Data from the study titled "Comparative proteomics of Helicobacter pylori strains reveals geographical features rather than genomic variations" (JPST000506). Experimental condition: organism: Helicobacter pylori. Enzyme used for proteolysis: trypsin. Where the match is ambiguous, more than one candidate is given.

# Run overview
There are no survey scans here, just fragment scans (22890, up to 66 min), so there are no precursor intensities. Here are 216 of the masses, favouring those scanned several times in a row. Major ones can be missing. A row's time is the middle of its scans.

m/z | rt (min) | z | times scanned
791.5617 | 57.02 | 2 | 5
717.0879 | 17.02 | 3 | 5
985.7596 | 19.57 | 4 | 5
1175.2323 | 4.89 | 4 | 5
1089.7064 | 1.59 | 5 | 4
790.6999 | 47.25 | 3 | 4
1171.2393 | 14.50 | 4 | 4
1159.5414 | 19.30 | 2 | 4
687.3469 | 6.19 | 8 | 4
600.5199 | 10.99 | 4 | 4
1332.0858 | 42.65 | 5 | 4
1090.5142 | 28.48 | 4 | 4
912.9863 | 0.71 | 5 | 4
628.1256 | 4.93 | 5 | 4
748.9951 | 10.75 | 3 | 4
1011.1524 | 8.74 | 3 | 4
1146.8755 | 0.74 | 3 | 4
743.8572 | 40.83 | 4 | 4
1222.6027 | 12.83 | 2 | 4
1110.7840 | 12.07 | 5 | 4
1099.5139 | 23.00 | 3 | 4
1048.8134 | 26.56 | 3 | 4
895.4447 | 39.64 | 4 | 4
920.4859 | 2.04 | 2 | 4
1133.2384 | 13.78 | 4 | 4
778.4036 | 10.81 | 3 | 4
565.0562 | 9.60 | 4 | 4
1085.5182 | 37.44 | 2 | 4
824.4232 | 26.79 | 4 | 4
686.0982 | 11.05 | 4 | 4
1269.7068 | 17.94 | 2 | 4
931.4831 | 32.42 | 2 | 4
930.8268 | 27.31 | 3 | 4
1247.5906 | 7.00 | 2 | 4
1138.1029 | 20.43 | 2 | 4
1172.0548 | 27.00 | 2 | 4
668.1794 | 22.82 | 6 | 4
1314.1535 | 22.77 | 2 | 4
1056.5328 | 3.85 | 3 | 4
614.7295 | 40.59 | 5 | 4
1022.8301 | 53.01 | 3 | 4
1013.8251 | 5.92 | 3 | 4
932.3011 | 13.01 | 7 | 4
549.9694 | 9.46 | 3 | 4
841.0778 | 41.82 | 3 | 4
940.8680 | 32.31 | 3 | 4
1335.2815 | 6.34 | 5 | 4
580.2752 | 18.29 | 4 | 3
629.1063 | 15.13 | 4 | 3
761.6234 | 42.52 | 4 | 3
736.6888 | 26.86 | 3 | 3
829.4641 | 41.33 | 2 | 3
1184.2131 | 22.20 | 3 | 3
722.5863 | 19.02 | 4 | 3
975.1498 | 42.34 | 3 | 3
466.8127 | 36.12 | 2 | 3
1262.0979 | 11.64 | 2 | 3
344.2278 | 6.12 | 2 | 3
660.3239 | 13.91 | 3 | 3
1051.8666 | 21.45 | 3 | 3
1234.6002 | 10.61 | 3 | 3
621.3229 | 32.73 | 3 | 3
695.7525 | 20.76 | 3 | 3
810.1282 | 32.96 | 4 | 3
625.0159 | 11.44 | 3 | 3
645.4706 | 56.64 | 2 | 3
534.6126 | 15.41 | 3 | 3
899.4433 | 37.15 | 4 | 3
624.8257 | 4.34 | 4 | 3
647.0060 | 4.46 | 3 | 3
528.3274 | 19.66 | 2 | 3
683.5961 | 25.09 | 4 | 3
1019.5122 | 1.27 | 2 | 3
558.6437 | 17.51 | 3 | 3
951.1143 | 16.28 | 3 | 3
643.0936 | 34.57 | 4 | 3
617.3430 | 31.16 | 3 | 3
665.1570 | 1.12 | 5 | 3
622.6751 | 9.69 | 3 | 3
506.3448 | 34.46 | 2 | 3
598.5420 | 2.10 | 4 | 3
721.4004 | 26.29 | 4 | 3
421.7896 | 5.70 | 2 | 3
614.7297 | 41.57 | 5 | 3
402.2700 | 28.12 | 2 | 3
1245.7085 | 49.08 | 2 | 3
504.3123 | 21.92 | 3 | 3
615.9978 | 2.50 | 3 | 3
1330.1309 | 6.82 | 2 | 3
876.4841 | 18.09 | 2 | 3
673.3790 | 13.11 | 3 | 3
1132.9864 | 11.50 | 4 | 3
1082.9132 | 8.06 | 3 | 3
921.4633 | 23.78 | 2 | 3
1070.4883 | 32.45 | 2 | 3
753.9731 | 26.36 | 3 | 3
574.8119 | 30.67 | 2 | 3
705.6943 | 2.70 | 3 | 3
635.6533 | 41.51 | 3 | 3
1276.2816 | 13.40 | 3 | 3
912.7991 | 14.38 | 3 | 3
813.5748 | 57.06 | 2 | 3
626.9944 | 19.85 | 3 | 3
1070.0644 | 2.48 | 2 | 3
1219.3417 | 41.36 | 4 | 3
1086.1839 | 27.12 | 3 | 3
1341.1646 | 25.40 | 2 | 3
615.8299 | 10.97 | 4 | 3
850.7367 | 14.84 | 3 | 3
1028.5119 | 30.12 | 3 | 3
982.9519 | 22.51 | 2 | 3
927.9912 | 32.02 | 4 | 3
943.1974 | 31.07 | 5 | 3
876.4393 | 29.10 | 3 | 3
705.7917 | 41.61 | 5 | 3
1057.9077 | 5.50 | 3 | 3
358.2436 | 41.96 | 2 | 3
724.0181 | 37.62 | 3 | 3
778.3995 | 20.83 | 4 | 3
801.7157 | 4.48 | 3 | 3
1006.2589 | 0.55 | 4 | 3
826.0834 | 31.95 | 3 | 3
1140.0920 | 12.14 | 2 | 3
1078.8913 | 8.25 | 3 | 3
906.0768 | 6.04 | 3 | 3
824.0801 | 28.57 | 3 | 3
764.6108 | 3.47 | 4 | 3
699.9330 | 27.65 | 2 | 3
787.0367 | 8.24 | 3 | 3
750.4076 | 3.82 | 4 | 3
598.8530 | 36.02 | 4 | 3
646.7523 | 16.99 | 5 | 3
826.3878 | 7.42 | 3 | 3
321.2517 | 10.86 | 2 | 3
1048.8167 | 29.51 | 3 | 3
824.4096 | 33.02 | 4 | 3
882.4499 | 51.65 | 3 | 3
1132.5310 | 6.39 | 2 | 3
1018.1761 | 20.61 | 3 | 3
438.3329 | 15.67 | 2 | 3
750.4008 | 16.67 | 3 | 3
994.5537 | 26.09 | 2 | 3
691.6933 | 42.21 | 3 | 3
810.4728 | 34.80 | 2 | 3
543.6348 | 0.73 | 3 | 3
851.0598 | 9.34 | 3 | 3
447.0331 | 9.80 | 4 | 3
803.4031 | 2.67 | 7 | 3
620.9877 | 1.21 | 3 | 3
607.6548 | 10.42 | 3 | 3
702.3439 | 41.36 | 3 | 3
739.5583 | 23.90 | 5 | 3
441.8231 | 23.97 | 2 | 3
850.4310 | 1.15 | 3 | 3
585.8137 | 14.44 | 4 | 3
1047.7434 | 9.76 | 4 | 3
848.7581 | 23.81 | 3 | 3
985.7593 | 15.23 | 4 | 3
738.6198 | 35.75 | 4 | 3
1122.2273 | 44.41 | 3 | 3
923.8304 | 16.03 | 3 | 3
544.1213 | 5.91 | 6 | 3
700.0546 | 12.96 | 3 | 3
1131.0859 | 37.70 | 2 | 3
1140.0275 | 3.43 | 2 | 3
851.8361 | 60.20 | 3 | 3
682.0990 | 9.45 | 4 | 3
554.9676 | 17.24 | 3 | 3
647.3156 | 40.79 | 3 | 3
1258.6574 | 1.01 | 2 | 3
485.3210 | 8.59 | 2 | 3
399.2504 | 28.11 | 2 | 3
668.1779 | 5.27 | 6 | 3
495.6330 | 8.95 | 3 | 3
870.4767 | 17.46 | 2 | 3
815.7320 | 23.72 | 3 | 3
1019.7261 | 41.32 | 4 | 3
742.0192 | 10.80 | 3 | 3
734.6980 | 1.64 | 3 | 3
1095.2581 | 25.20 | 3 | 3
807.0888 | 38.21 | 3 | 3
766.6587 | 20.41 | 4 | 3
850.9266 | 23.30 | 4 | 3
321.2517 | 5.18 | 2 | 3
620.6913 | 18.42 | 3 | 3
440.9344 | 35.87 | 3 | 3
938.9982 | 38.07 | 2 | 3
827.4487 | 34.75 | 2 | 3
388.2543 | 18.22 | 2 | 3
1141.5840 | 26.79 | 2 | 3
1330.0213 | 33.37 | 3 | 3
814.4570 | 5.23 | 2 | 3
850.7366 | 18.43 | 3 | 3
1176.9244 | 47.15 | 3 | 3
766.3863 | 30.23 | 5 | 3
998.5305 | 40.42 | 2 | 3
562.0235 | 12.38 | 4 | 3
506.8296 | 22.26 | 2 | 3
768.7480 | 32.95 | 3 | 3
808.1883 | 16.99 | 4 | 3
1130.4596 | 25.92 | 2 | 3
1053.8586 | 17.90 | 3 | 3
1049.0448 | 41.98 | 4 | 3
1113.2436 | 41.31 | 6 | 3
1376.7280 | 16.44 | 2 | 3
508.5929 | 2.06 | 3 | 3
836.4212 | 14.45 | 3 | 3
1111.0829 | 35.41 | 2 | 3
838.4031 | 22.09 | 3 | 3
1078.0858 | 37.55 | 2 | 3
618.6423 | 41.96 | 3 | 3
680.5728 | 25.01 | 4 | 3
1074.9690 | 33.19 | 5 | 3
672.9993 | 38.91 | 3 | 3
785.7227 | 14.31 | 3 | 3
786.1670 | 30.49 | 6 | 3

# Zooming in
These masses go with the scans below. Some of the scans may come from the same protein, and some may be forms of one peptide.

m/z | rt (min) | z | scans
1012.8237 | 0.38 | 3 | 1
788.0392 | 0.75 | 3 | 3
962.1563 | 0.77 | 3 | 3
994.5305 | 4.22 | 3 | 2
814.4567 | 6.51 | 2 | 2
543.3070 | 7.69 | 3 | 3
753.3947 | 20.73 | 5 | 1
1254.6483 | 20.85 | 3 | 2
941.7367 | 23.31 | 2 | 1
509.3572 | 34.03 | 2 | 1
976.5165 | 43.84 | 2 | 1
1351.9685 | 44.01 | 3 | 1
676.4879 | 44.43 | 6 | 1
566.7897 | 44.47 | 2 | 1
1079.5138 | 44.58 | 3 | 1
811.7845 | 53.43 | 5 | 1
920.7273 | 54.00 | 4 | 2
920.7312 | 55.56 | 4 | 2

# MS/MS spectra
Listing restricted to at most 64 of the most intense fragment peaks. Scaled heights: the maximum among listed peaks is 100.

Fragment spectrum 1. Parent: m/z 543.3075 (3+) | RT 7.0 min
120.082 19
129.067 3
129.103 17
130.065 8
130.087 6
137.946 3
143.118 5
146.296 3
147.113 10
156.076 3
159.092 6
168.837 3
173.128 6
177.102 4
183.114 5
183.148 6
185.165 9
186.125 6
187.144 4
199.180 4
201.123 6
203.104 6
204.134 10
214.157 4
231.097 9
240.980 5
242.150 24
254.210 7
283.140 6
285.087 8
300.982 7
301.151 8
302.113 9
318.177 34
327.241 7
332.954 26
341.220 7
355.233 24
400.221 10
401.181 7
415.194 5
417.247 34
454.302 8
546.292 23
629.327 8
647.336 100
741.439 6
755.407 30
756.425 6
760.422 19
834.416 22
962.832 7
ID: AGILVWDLITEVNGK
Chance of being right: 99%
Annotated peaks: 647.336 (y6), 417.247 (y4), 318.177 (y3), 755.407 (b7), 355.233 (b4), 242.150 (b3), 546.292 (y5), 760.422 (y7), 129.103 (y1-H2O), 147.113 (y1), 204.134 (y2), 400.221 (y4-NH3), 302.113 (int WD), 231.097 (int TE), 301.151 (y3-NH3), 454.302 (b5), 629.327 (y6-H2O), 401.181 (int VWD), 327.241 (a4), 203.104 (int TE-CO), 159.092 (imm. W), 186.125 (y2-H2O), 130.087 (y1-NH3), 415.194 (int WDL), 214.157 (a3), 129.067 (b2)

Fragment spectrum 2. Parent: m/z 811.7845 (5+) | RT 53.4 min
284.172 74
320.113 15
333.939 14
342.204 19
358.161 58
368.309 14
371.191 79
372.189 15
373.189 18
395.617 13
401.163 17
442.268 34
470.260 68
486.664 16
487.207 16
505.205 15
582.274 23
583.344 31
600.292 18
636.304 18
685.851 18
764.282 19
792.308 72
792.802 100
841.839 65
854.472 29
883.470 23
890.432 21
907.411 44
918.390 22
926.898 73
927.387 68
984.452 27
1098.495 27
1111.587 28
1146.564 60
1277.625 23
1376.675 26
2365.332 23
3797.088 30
ID: GAEIVLDGVEYMVLELEDILGIVGSGSC(cam)C(cam)HTNSHDHK selected as M+1
Chance of being right: 75%
Other candidates: GAEIVLDGVEYMVLELEDILGIVGSGSC(cam)C(cam)HTN(deam)SHDHK (prob. 5%)
Annotated peaks, assuming the first: 371.191 (b4), 284.172 (y2), 926.898 (y17^2+), 792.308 (y14^2+), 470.260 (b5), 841.839 (y15^2+), 1146.564 (b11), 358.161 (int LED), 442.268 (a5), 583.344 (b6), 854.472 (b9), 1376.675 (b13), 918.390 (y17-NH3^2+), 342.204 (int EIV), 487.207 (int ELED)

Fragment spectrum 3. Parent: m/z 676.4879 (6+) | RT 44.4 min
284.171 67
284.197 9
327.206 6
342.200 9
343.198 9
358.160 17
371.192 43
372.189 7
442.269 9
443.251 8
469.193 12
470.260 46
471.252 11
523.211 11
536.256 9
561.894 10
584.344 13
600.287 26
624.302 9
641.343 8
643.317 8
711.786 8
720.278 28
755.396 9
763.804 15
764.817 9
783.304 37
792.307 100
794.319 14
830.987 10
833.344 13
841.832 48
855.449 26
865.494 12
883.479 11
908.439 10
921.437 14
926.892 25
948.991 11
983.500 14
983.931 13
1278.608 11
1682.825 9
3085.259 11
ID: GAEIVLDGVEYMVLELEDILGIVGSGSC(cam)C(cam)HTNSHDHK
Chance of being right: 90%
Annotated peaks: 792.307 (y14^2+), 284.171 (y2), 841.832 (y15^2+), 470.260 (b5), 371.192 (b4), 783.304 (y14-H2O^2+), 720.278 (y12^2+), 926.892 (y17^2+), 358.160 (int LED), 983.500 (b10), 536.256 (y4), 755.396 (b8), 342.200 (int EIV), 284.197 (int ILG), 343.198 (a4)

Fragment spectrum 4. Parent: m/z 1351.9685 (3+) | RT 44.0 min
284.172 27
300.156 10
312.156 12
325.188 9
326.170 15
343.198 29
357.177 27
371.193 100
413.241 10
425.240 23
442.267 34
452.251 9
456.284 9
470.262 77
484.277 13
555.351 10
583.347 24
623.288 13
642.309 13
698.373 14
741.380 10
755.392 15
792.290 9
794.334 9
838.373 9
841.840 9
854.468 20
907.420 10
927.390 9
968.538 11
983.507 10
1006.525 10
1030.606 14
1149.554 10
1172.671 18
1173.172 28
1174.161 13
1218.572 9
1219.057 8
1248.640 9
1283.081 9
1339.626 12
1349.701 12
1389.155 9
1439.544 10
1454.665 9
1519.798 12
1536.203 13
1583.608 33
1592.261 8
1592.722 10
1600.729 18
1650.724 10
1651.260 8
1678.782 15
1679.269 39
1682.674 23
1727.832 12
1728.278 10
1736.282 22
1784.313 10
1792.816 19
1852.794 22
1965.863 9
The same neutral mass as scan 3, at another charge and at about the same time. Shared peaks include that scan's b4, b5, b8, b10, y2 and y15^2+.
ID: GAEIVLDGVEYMVLELEDILGIVGSGSC(cam)C(cam)HTNSHDHK
Chance of being right: 99%
Annotated peaks: 371.193 (b4), 470.262 (b5), 442.267 (a5), 1583.608 (y14), 343.198 (a4), 284.172 (y2), 583.347 (b6), 1682.674 (y15), 1852.794 (y17), 1736.282 (y31^2+), 854.468 (b9), 1792.816 (y32^2+), 1600.729 (y28^2+), 755.392 (b8), 1678.782 (y30^2+), 698.373 (b7), 1536.203 (y27^2+), 623.288 (y5), 1339.626 (y24^2+), 1439.544 (y12), 555.351 (a6), 413.241 (int AEIV), 983.507 (b10), 1784.313 (y32-NH3^2+), 1965.863 (y18), 1454.665 (y26^2+), 1389.155 (y25^2+), 841.840 (y15^2+), 452.251 (b5-H2O), 1218.572 (y22^2+), 838.373 (y7), 1283.081 (y23^2+)

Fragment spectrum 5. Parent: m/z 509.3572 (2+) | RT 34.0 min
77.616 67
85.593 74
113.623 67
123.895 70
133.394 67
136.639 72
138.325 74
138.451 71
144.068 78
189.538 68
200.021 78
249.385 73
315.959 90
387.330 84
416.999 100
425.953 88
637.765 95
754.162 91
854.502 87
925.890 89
ID: no peptide assigned

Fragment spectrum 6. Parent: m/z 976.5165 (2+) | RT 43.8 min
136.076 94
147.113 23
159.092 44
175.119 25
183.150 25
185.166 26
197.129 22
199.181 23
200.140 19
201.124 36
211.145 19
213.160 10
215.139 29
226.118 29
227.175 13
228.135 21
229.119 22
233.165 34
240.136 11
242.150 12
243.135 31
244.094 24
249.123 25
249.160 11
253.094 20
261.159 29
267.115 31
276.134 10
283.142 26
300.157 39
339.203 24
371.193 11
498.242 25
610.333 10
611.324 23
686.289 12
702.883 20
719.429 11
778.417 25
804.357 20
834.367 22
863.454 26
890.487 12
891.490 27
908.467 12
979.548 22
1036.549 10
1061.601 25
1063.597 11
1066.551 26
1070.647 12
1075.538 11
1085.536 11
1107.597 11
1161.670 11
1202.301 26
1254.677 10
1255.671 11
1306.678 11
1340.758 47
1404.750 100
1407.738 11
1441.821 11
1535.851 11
ID: ADLFTPQLINEVIGM(ox)FK
Chance of being right: 90%
Annotated peaks: 1404.750 (y12), 1340.758 (y12-CH4SO), 300.157 (b3), 498.242 (y4), 611.324 (y5), 147.113 (y1), 702.883 (y12^2+)

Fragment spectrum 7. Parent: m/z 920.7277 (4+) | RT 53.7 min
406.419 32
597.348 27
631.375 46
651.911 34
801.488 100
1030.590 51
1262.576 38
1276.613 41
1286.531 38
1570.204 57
ID: FSDSNDILVGDLVFAIGNPFGVGESVTQGIVSALNK
Chance of being right: 60%
Annotated peaks: 801.488 (y8), 1030.590 (y10), 631.375 (y6), 1276.613 (b12)

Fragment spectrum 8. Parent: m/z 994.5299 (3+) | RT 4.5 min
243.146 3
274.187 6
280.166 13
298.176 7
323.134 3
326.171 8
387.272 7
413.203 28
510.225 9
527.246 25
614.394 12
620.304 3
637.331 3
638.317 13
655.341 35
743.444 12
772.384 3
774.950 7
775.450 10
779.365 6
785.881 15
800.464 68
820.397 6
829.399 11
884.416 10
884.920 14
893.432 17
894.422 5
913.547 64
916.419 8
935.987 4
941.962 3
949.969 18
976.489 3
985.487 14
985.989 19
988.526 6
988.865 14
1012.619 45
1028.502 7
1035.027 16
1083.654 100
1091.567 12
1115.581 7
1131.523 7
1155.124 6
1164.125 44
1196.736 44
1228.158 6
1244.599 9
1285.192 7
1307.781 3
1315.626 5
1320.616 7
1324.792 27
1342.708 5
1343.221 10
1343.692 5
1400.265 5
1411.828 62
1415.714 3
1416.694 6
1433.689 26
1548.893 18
ID: SPLDNKPFEEYLHSQIAVIGENILVR
Chance of being right: 99%
Annotated peaks: 1083.654 (y10), 800.464 (y7), 913.547 (y8), 1411.828 (y13), 1012.619 (y9), 1196.736 (y11), 1164.125 (y20^2+), 655.341 (b6), 413.203 (b4), 1324.792 (y12), 1433.689 (b12), 527.246 (b5), 985.989 (b17^2+ isotope), 1548.893 (y14), 949.969 (b16^2+), 893.432 (b15^2+), 1035.027 (b18^2+), 785.881 (b13^2+), 884.920 (b15-NH3^2+), 988.865 (parent-NH3^3+), 985.487 (b17^2+), 638.317 (b6-NH3), 280.166 (b3-H2O), 743.444 (y6), 1091.567 (b19^2+), 614.394 (y5), 829.399 (b14^2+), 775.450 (y14^2+ isotope), 1343.221 (y23^2+ isotope), 884.416 (b15-H2O^2+), 510.225 (b5-NH3), 326.171 (int PLD), 1285.192 (y22^2+), 774.950 (y14^2+), 298.176 (b3), 1320.616 (b11), 387.272 (y3), 1028.502 (b9), 1228.158 (y21^2+), 779.365 (int PFEEYL), 274.187 (y2), 988.526 (parent-H2O^3+), 820.397 (b14-H2O^2+), 1155.124 (y20-H2O^2+), 1342.708 (y23^2+), 1307.781 (y12-NH3), 976.489 (b17-H2O^2+), 243.146 (int NK), 637.331 (b6-H2O)

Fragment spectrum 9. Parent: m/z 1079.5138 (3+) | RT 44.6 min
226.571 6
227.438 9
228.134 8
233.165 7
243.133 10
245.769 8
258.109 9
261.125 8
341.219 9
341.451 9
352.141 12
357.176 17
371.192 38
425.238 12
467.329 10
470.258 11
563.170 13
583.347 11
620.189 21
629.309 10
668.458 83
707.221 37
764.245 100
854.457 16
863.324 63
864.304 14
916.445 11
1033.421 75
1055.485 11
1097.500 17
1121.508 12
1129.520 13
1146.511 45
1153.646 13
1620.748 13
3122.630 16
ID: GAEIVLDGTEYMVLELEDILGIVGSGSC(cam)C(cam)H
Chance of being right: 90%
Annotated peaks: 764.245 (y7), 1033.421 (y10), 863.324 (y8), 1146.511 (y11), 371.192 (b4), 707.221 (y6), 620.189 (y5), 563.170 (y4), 470.258 (b5), 583.347 (b6), 243.133 (int EI), 258.109 (b3)

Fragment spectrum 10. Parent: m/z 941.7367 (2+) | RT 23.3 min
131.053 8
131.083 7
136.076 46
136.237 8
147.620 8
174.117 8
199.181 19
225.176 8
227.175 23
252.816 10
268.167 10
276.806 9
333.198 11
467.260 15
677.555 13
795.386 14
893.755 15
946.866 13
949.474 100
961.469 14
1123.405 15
ID: not identified

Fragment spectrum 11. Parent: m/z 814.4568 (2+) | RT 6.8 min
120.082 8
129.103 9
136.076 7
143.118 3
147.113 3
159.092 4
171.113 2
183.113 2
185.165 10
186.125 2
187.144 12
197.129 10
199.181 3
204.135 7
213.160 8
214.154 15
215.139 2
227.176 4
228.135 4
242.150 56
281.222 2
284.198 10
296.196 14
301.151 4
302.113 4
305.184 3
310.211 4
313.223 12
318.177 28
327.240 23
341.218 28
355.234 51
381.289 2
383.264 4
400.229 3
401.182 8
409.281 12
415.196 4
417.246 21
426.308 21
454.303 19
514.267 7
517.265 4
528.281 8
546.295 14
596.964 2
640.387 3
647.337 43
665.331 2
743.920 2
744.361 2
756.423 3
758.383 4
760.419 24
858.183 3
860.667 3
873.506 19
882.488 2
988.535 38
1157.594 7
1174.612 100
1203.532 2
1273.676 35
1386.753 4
The same neutral mass as scan 1, in a different charge state and at about the same time. The peaks in common include scan 1's b4, b5, y1, y2, y3, y4, y6 and y7.
ID: AGILVWDLITEVNGK
Chance of being right: 99%
Annotated peaks: 1174.612 (y10), 242.150 (b3), 355.234 (b4), 647.337 (y6), 988.535 (y9), 1273.676 (y11), 318.177 (y3), 760.419 (y7), 327.240 (a4), 417.246 (y4), 426.308 (a5), 454.303 (b5), 873.506 (y8), 214.154 (a3), 187.144 (int IT-CO), 284.198 (int GIL), 197.129 (int IT-H2O), 185.165 (int LV-CO), 129.103 (y1-H2O), 213.160 (int LV), 401.182 (int VWD), 528.281 (y5-H2O), 514.267 (int LVWD), 204.135 (y2), 1157.594 (y10-NH3), 1386.753 (y12), 227.176 (int IL), 415.196 (int WDL), 383.264 (int GILV), 301.151 (y3-NH3), 302.113 (int WD), 159.092 (imm. W), 199.181 (int IL-CO), 147.113 (y1), 143.118 (int GI-CO), 640.387 (b6), 186.125 (y2-H2O), 215.139 (int IT), 171.113 (int GI)

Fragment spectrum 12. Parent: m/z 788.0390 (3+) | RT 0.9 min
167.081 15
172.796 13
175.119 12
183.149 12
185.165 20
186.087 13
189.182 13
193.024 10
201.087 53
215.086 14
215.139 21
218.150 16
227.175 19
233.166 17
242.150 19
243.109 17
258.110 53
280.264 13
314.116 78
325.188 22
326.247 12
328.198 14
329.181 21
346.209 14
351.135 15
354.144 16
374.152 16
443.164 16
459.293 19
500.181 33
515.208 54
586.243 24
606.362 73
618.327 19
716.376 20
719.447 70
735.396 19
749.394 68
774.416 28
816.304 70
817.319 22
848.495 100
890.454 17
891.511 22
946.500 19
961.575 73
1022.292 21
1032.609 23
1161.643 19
ID: C(pyrocam)VAEGANMPSSNEAIELFLQAK
Chance of being right: 70%
Annotated peaks: 848.495 (y7), 314.116 (b3), 606.362 (y5), 961.575 (y8), 719.447 (y6), 816.304 (b8), 515.208 (int PSSNE), 201.087 (int AE), 258.110 (int AEG), 500.181 (b5), 586.243 (int PSSNEA), 1032.609 (y9), 329.181 (y3-NH3), 716.376 (y13-H2O^2+), 459.293 (y4), 242.150 (int LQ), 1161.643 (y10), 243.109 (int GAN), 218.150 (y2), 374.152 (int GANM), 443.164 (b4), 346.209 (y3), 215.086 (a2), 328.198 (y3-H2O), 186.087 (int AN)

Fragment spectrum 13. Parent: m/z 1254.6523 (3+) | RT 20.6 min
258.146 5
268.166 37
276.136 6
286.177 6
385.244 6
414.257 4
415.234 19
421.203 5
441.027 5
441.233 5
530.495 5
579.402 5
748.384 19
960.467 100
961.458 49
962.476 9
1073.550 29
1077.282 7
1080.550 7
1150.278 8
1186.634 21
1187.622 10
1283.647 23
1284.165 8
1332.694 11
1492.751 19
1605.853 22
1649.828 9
ID: VSVVFQSFGFVPIETPHLEYAEVLLPDASSDIQK
Chance of being right: 60%
Annotated peaks: 960.467 (y9), 268.166 (b3-H2O), 1073.550 (y10), 1186.634 (y11), 748.384 (y7), 1332.694 (y24^2+), 1080.550 (b10-H2O), 276.136 (int FQ), 286.177 (b3), 385.244 (b4), 441.233 (int PIET), 258.146 (y2-NH3)

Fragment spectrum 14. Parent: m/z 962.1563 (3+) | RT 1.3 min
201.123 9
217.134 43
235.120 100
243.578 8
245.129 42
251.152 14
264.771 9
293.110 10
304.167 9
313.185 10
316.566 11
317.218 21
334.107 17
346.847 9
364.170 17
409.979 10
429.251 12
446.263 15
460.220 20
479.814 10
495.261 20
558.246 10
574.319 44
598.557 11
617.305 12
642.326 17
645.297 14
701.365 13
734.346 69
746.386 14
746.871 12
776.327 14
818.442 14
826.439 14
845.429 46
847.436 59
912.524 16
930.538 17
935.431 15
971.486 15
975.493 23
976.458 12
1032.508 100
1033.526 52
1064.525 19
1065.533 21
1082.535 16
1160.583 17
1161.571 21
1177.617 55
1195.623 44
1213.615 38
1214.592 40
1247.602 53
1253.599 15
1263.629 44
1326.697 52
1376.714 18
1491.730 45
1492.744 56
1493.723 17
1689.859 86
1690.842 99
ID: HPFIAINMSAIPEHLLESELFGYQK
Chance of being right: 90%
Other candidates: LPSVSFSVISM(ox)DLPFSQGQIC(cam)GAEGIK selected as M+1 (prob. 5%)
Annotated peaks, assuming the first: 235.120 (b2), 1689.859 (y14), 1177.617 (b11-H2O), 1326.697 (y11), 845.429 (y14^2+), 1195.623 (b11), 1213.615 (y10), 1065.533 (b19^2+), 495.261 (y4), 642.326 (y5), 971.486 (y8), 429.251 (int PFIA)

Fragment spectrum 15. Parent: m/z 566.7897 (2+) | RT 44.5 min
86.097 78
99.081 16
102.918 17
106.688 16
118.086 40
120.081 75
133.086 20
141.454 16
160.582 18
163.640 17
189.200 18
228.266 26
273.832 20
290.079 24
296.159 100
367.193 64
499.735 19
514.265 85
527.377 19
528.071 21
ID: (pyro)-QIAAFIEC(cam)VV
Chance of being right: 90%
Annotated peaks: 296.159 (b3), 514.265 (b5), 86.097 (imm. L/I), 120.081 (imm. F), 367.193 (b4), 118.086 (y1), 290.079 (int EC(cam))

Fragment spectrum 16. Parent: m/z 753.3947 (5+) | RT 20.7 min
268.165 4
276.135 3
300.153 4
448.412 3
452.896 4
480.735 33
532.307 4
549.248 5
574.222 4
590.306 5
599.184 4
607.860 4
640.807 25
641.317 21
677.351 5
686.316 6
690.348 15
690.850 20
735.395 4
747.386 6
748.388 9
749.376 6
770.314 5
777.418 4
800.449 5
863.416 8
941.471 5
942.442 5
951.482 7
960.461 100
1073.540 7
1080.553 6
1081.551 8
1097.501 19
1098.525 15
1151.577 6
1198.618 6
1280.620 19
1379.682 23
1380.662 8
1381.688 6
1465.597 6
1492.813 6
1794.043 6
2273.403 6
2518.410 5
ID: VSVVFQSFGFVPIETPHLEYAQTLLPDASSDIQK
Chance of being right: 50%
Other candidates: VSVVFQSFGFVPIETPHLEYAEVLLPDASSDIQK selected as M+1 (prob. 10%)
Annotated peaks, assuming the first: 960.461 (y9), 480.735 (y9^2+), 1280.620 (b23-NH3^2+), 748.388 (y7), 1081.551 (b10-NH3), 863.416 (y8), 1073.540 (y10), 951.482 (b9), 1080.553 (b10-H2O), 942.442 (y9-H2O), 677.351 (y6), 590.306 (y5), 532.307 (b5), 268.165 (b3-H2O), 276.135 (int FQ)

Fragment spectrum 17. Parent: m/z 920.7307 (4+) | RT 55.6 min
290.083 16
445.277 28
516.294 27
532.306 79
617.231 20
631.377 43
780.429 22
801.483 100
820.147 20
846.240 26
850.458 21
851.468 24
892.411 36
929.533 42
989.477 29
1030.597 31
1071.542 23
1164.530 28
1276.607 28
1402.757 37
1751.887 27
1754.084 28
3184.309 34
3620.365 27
ID: FSDSNDILVGDLVFAIGNPFGVGESVTQGIVSALNK
Chance of being right: 90%
Annotated peaks: 801.483 (y8), 532.306 (y5), 631.377 (y6), 929.533 (y9), 1402.757 (y14), 892.411 (b8), 1030.597 (y10), 445.277 (y4), 1276.607 (b12)

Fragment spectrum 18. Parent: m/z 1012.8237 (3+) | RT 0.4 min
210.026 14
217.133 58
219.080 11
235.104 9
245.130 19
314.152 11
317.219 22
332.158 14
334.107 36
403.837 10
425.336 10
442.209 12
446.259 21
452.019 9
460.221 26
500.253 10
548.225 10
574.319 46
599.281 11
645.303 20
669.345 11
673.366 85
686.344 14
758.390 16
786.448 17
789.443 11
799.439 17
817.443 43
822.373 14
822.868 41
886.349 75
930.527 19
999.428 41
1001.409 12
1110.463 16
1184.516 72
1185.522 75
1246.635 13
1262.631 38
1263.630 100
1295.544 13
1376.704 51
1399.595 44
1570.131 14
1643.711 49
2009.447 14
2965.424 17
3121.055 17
ID: unknown

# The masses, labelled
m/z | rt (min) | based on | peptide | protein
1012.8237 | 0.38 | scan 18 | unknown | -
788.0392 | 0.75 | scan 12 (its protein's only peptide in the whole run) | C(pyrocam)VAEGANMPSSNEAIELFLQAK (uncertain) | a variant or close relative of gdhA, if the peptide is right (rests on one peptide)
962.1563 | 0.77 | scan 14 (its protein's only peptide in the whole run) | HPFIAINMSAIPEHLLESELFGYQK | flgR (rests on one peptide)
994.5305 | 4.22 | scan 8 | SPLDNKPFEEYLHSQIAVIGENILVR | tsf
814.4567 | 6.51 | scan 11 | AGILVWDLITEVNGK | htrA
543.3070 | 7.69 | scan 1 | AGILVWDLITEVNGK | htrA
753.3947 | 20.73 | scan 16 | VSVVFQSFGFVPIETPHLEYAQTLLPDASSDIQK (only a guess) | hisS, if the peptide is right
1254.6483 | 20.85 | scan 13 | VSVVFQSFGFVPIETPHLEYAEVLLPDASSDIQK (uncertain) | a variant or close relative of hisS, if the peptide is right
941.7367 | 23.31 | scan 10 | unknown | -
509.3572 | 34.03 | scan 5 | unknown | -
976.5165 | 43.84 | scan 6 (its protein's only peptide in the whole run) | ADLFTPQLINEVIGM(ox)FK | nrdB (rests on one peptide)
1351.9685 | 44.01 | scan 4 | GAEIVLDGVEYMVLELEDILGIVGSGSC(cam)C(cam)HTNSHDHK | a variant or close relative of groES
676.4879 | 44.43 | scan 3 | GAEIVLDGVEYMVLELEDILGIVGSGSC(cam)C(cam)HTNSHDHK | a variant or close relative of groES
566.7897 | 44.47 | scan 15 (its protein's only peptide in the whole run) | (pyro)-QIAAFIEC(cam)VV | tmk (rests on one peptide)
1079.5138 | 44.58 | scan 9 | GAEIVLDGTEYMVLELEDILGIVGSGSC(cam)C(cam)H | groES
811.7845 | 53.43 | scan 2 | GAEIVLDGVEYMVLELEDILGIVGSGSC(cam)C(cam)HTNSHDHK selected as M+1 (uncertain) | a variant or close relative of groES, if the peptide is right
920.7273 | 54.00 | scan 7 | FSDSNDILVGDLVFAIGNPFGVGESVTQGIVSALNK (uncertain) | htrA, if the peptide is right
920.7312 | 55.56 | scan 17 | FSDSNDILVGDLVFAIGNPFGVGESVTQGIVSALNK | htrA

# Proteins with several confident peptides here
- Scans 1, 11 and 17: 2 peptides of HtrA (htrA, A0A5P6A8B5). These scans cover residues 164-199 and 312-326 of its 476 residues. Scan 7 may belong here too.
- Scans 3, 4 and 9: 2 peptides of Co-chaperonin GroES (groES, P0A0R3) or of its close relatives. Scan 2 may belong here too.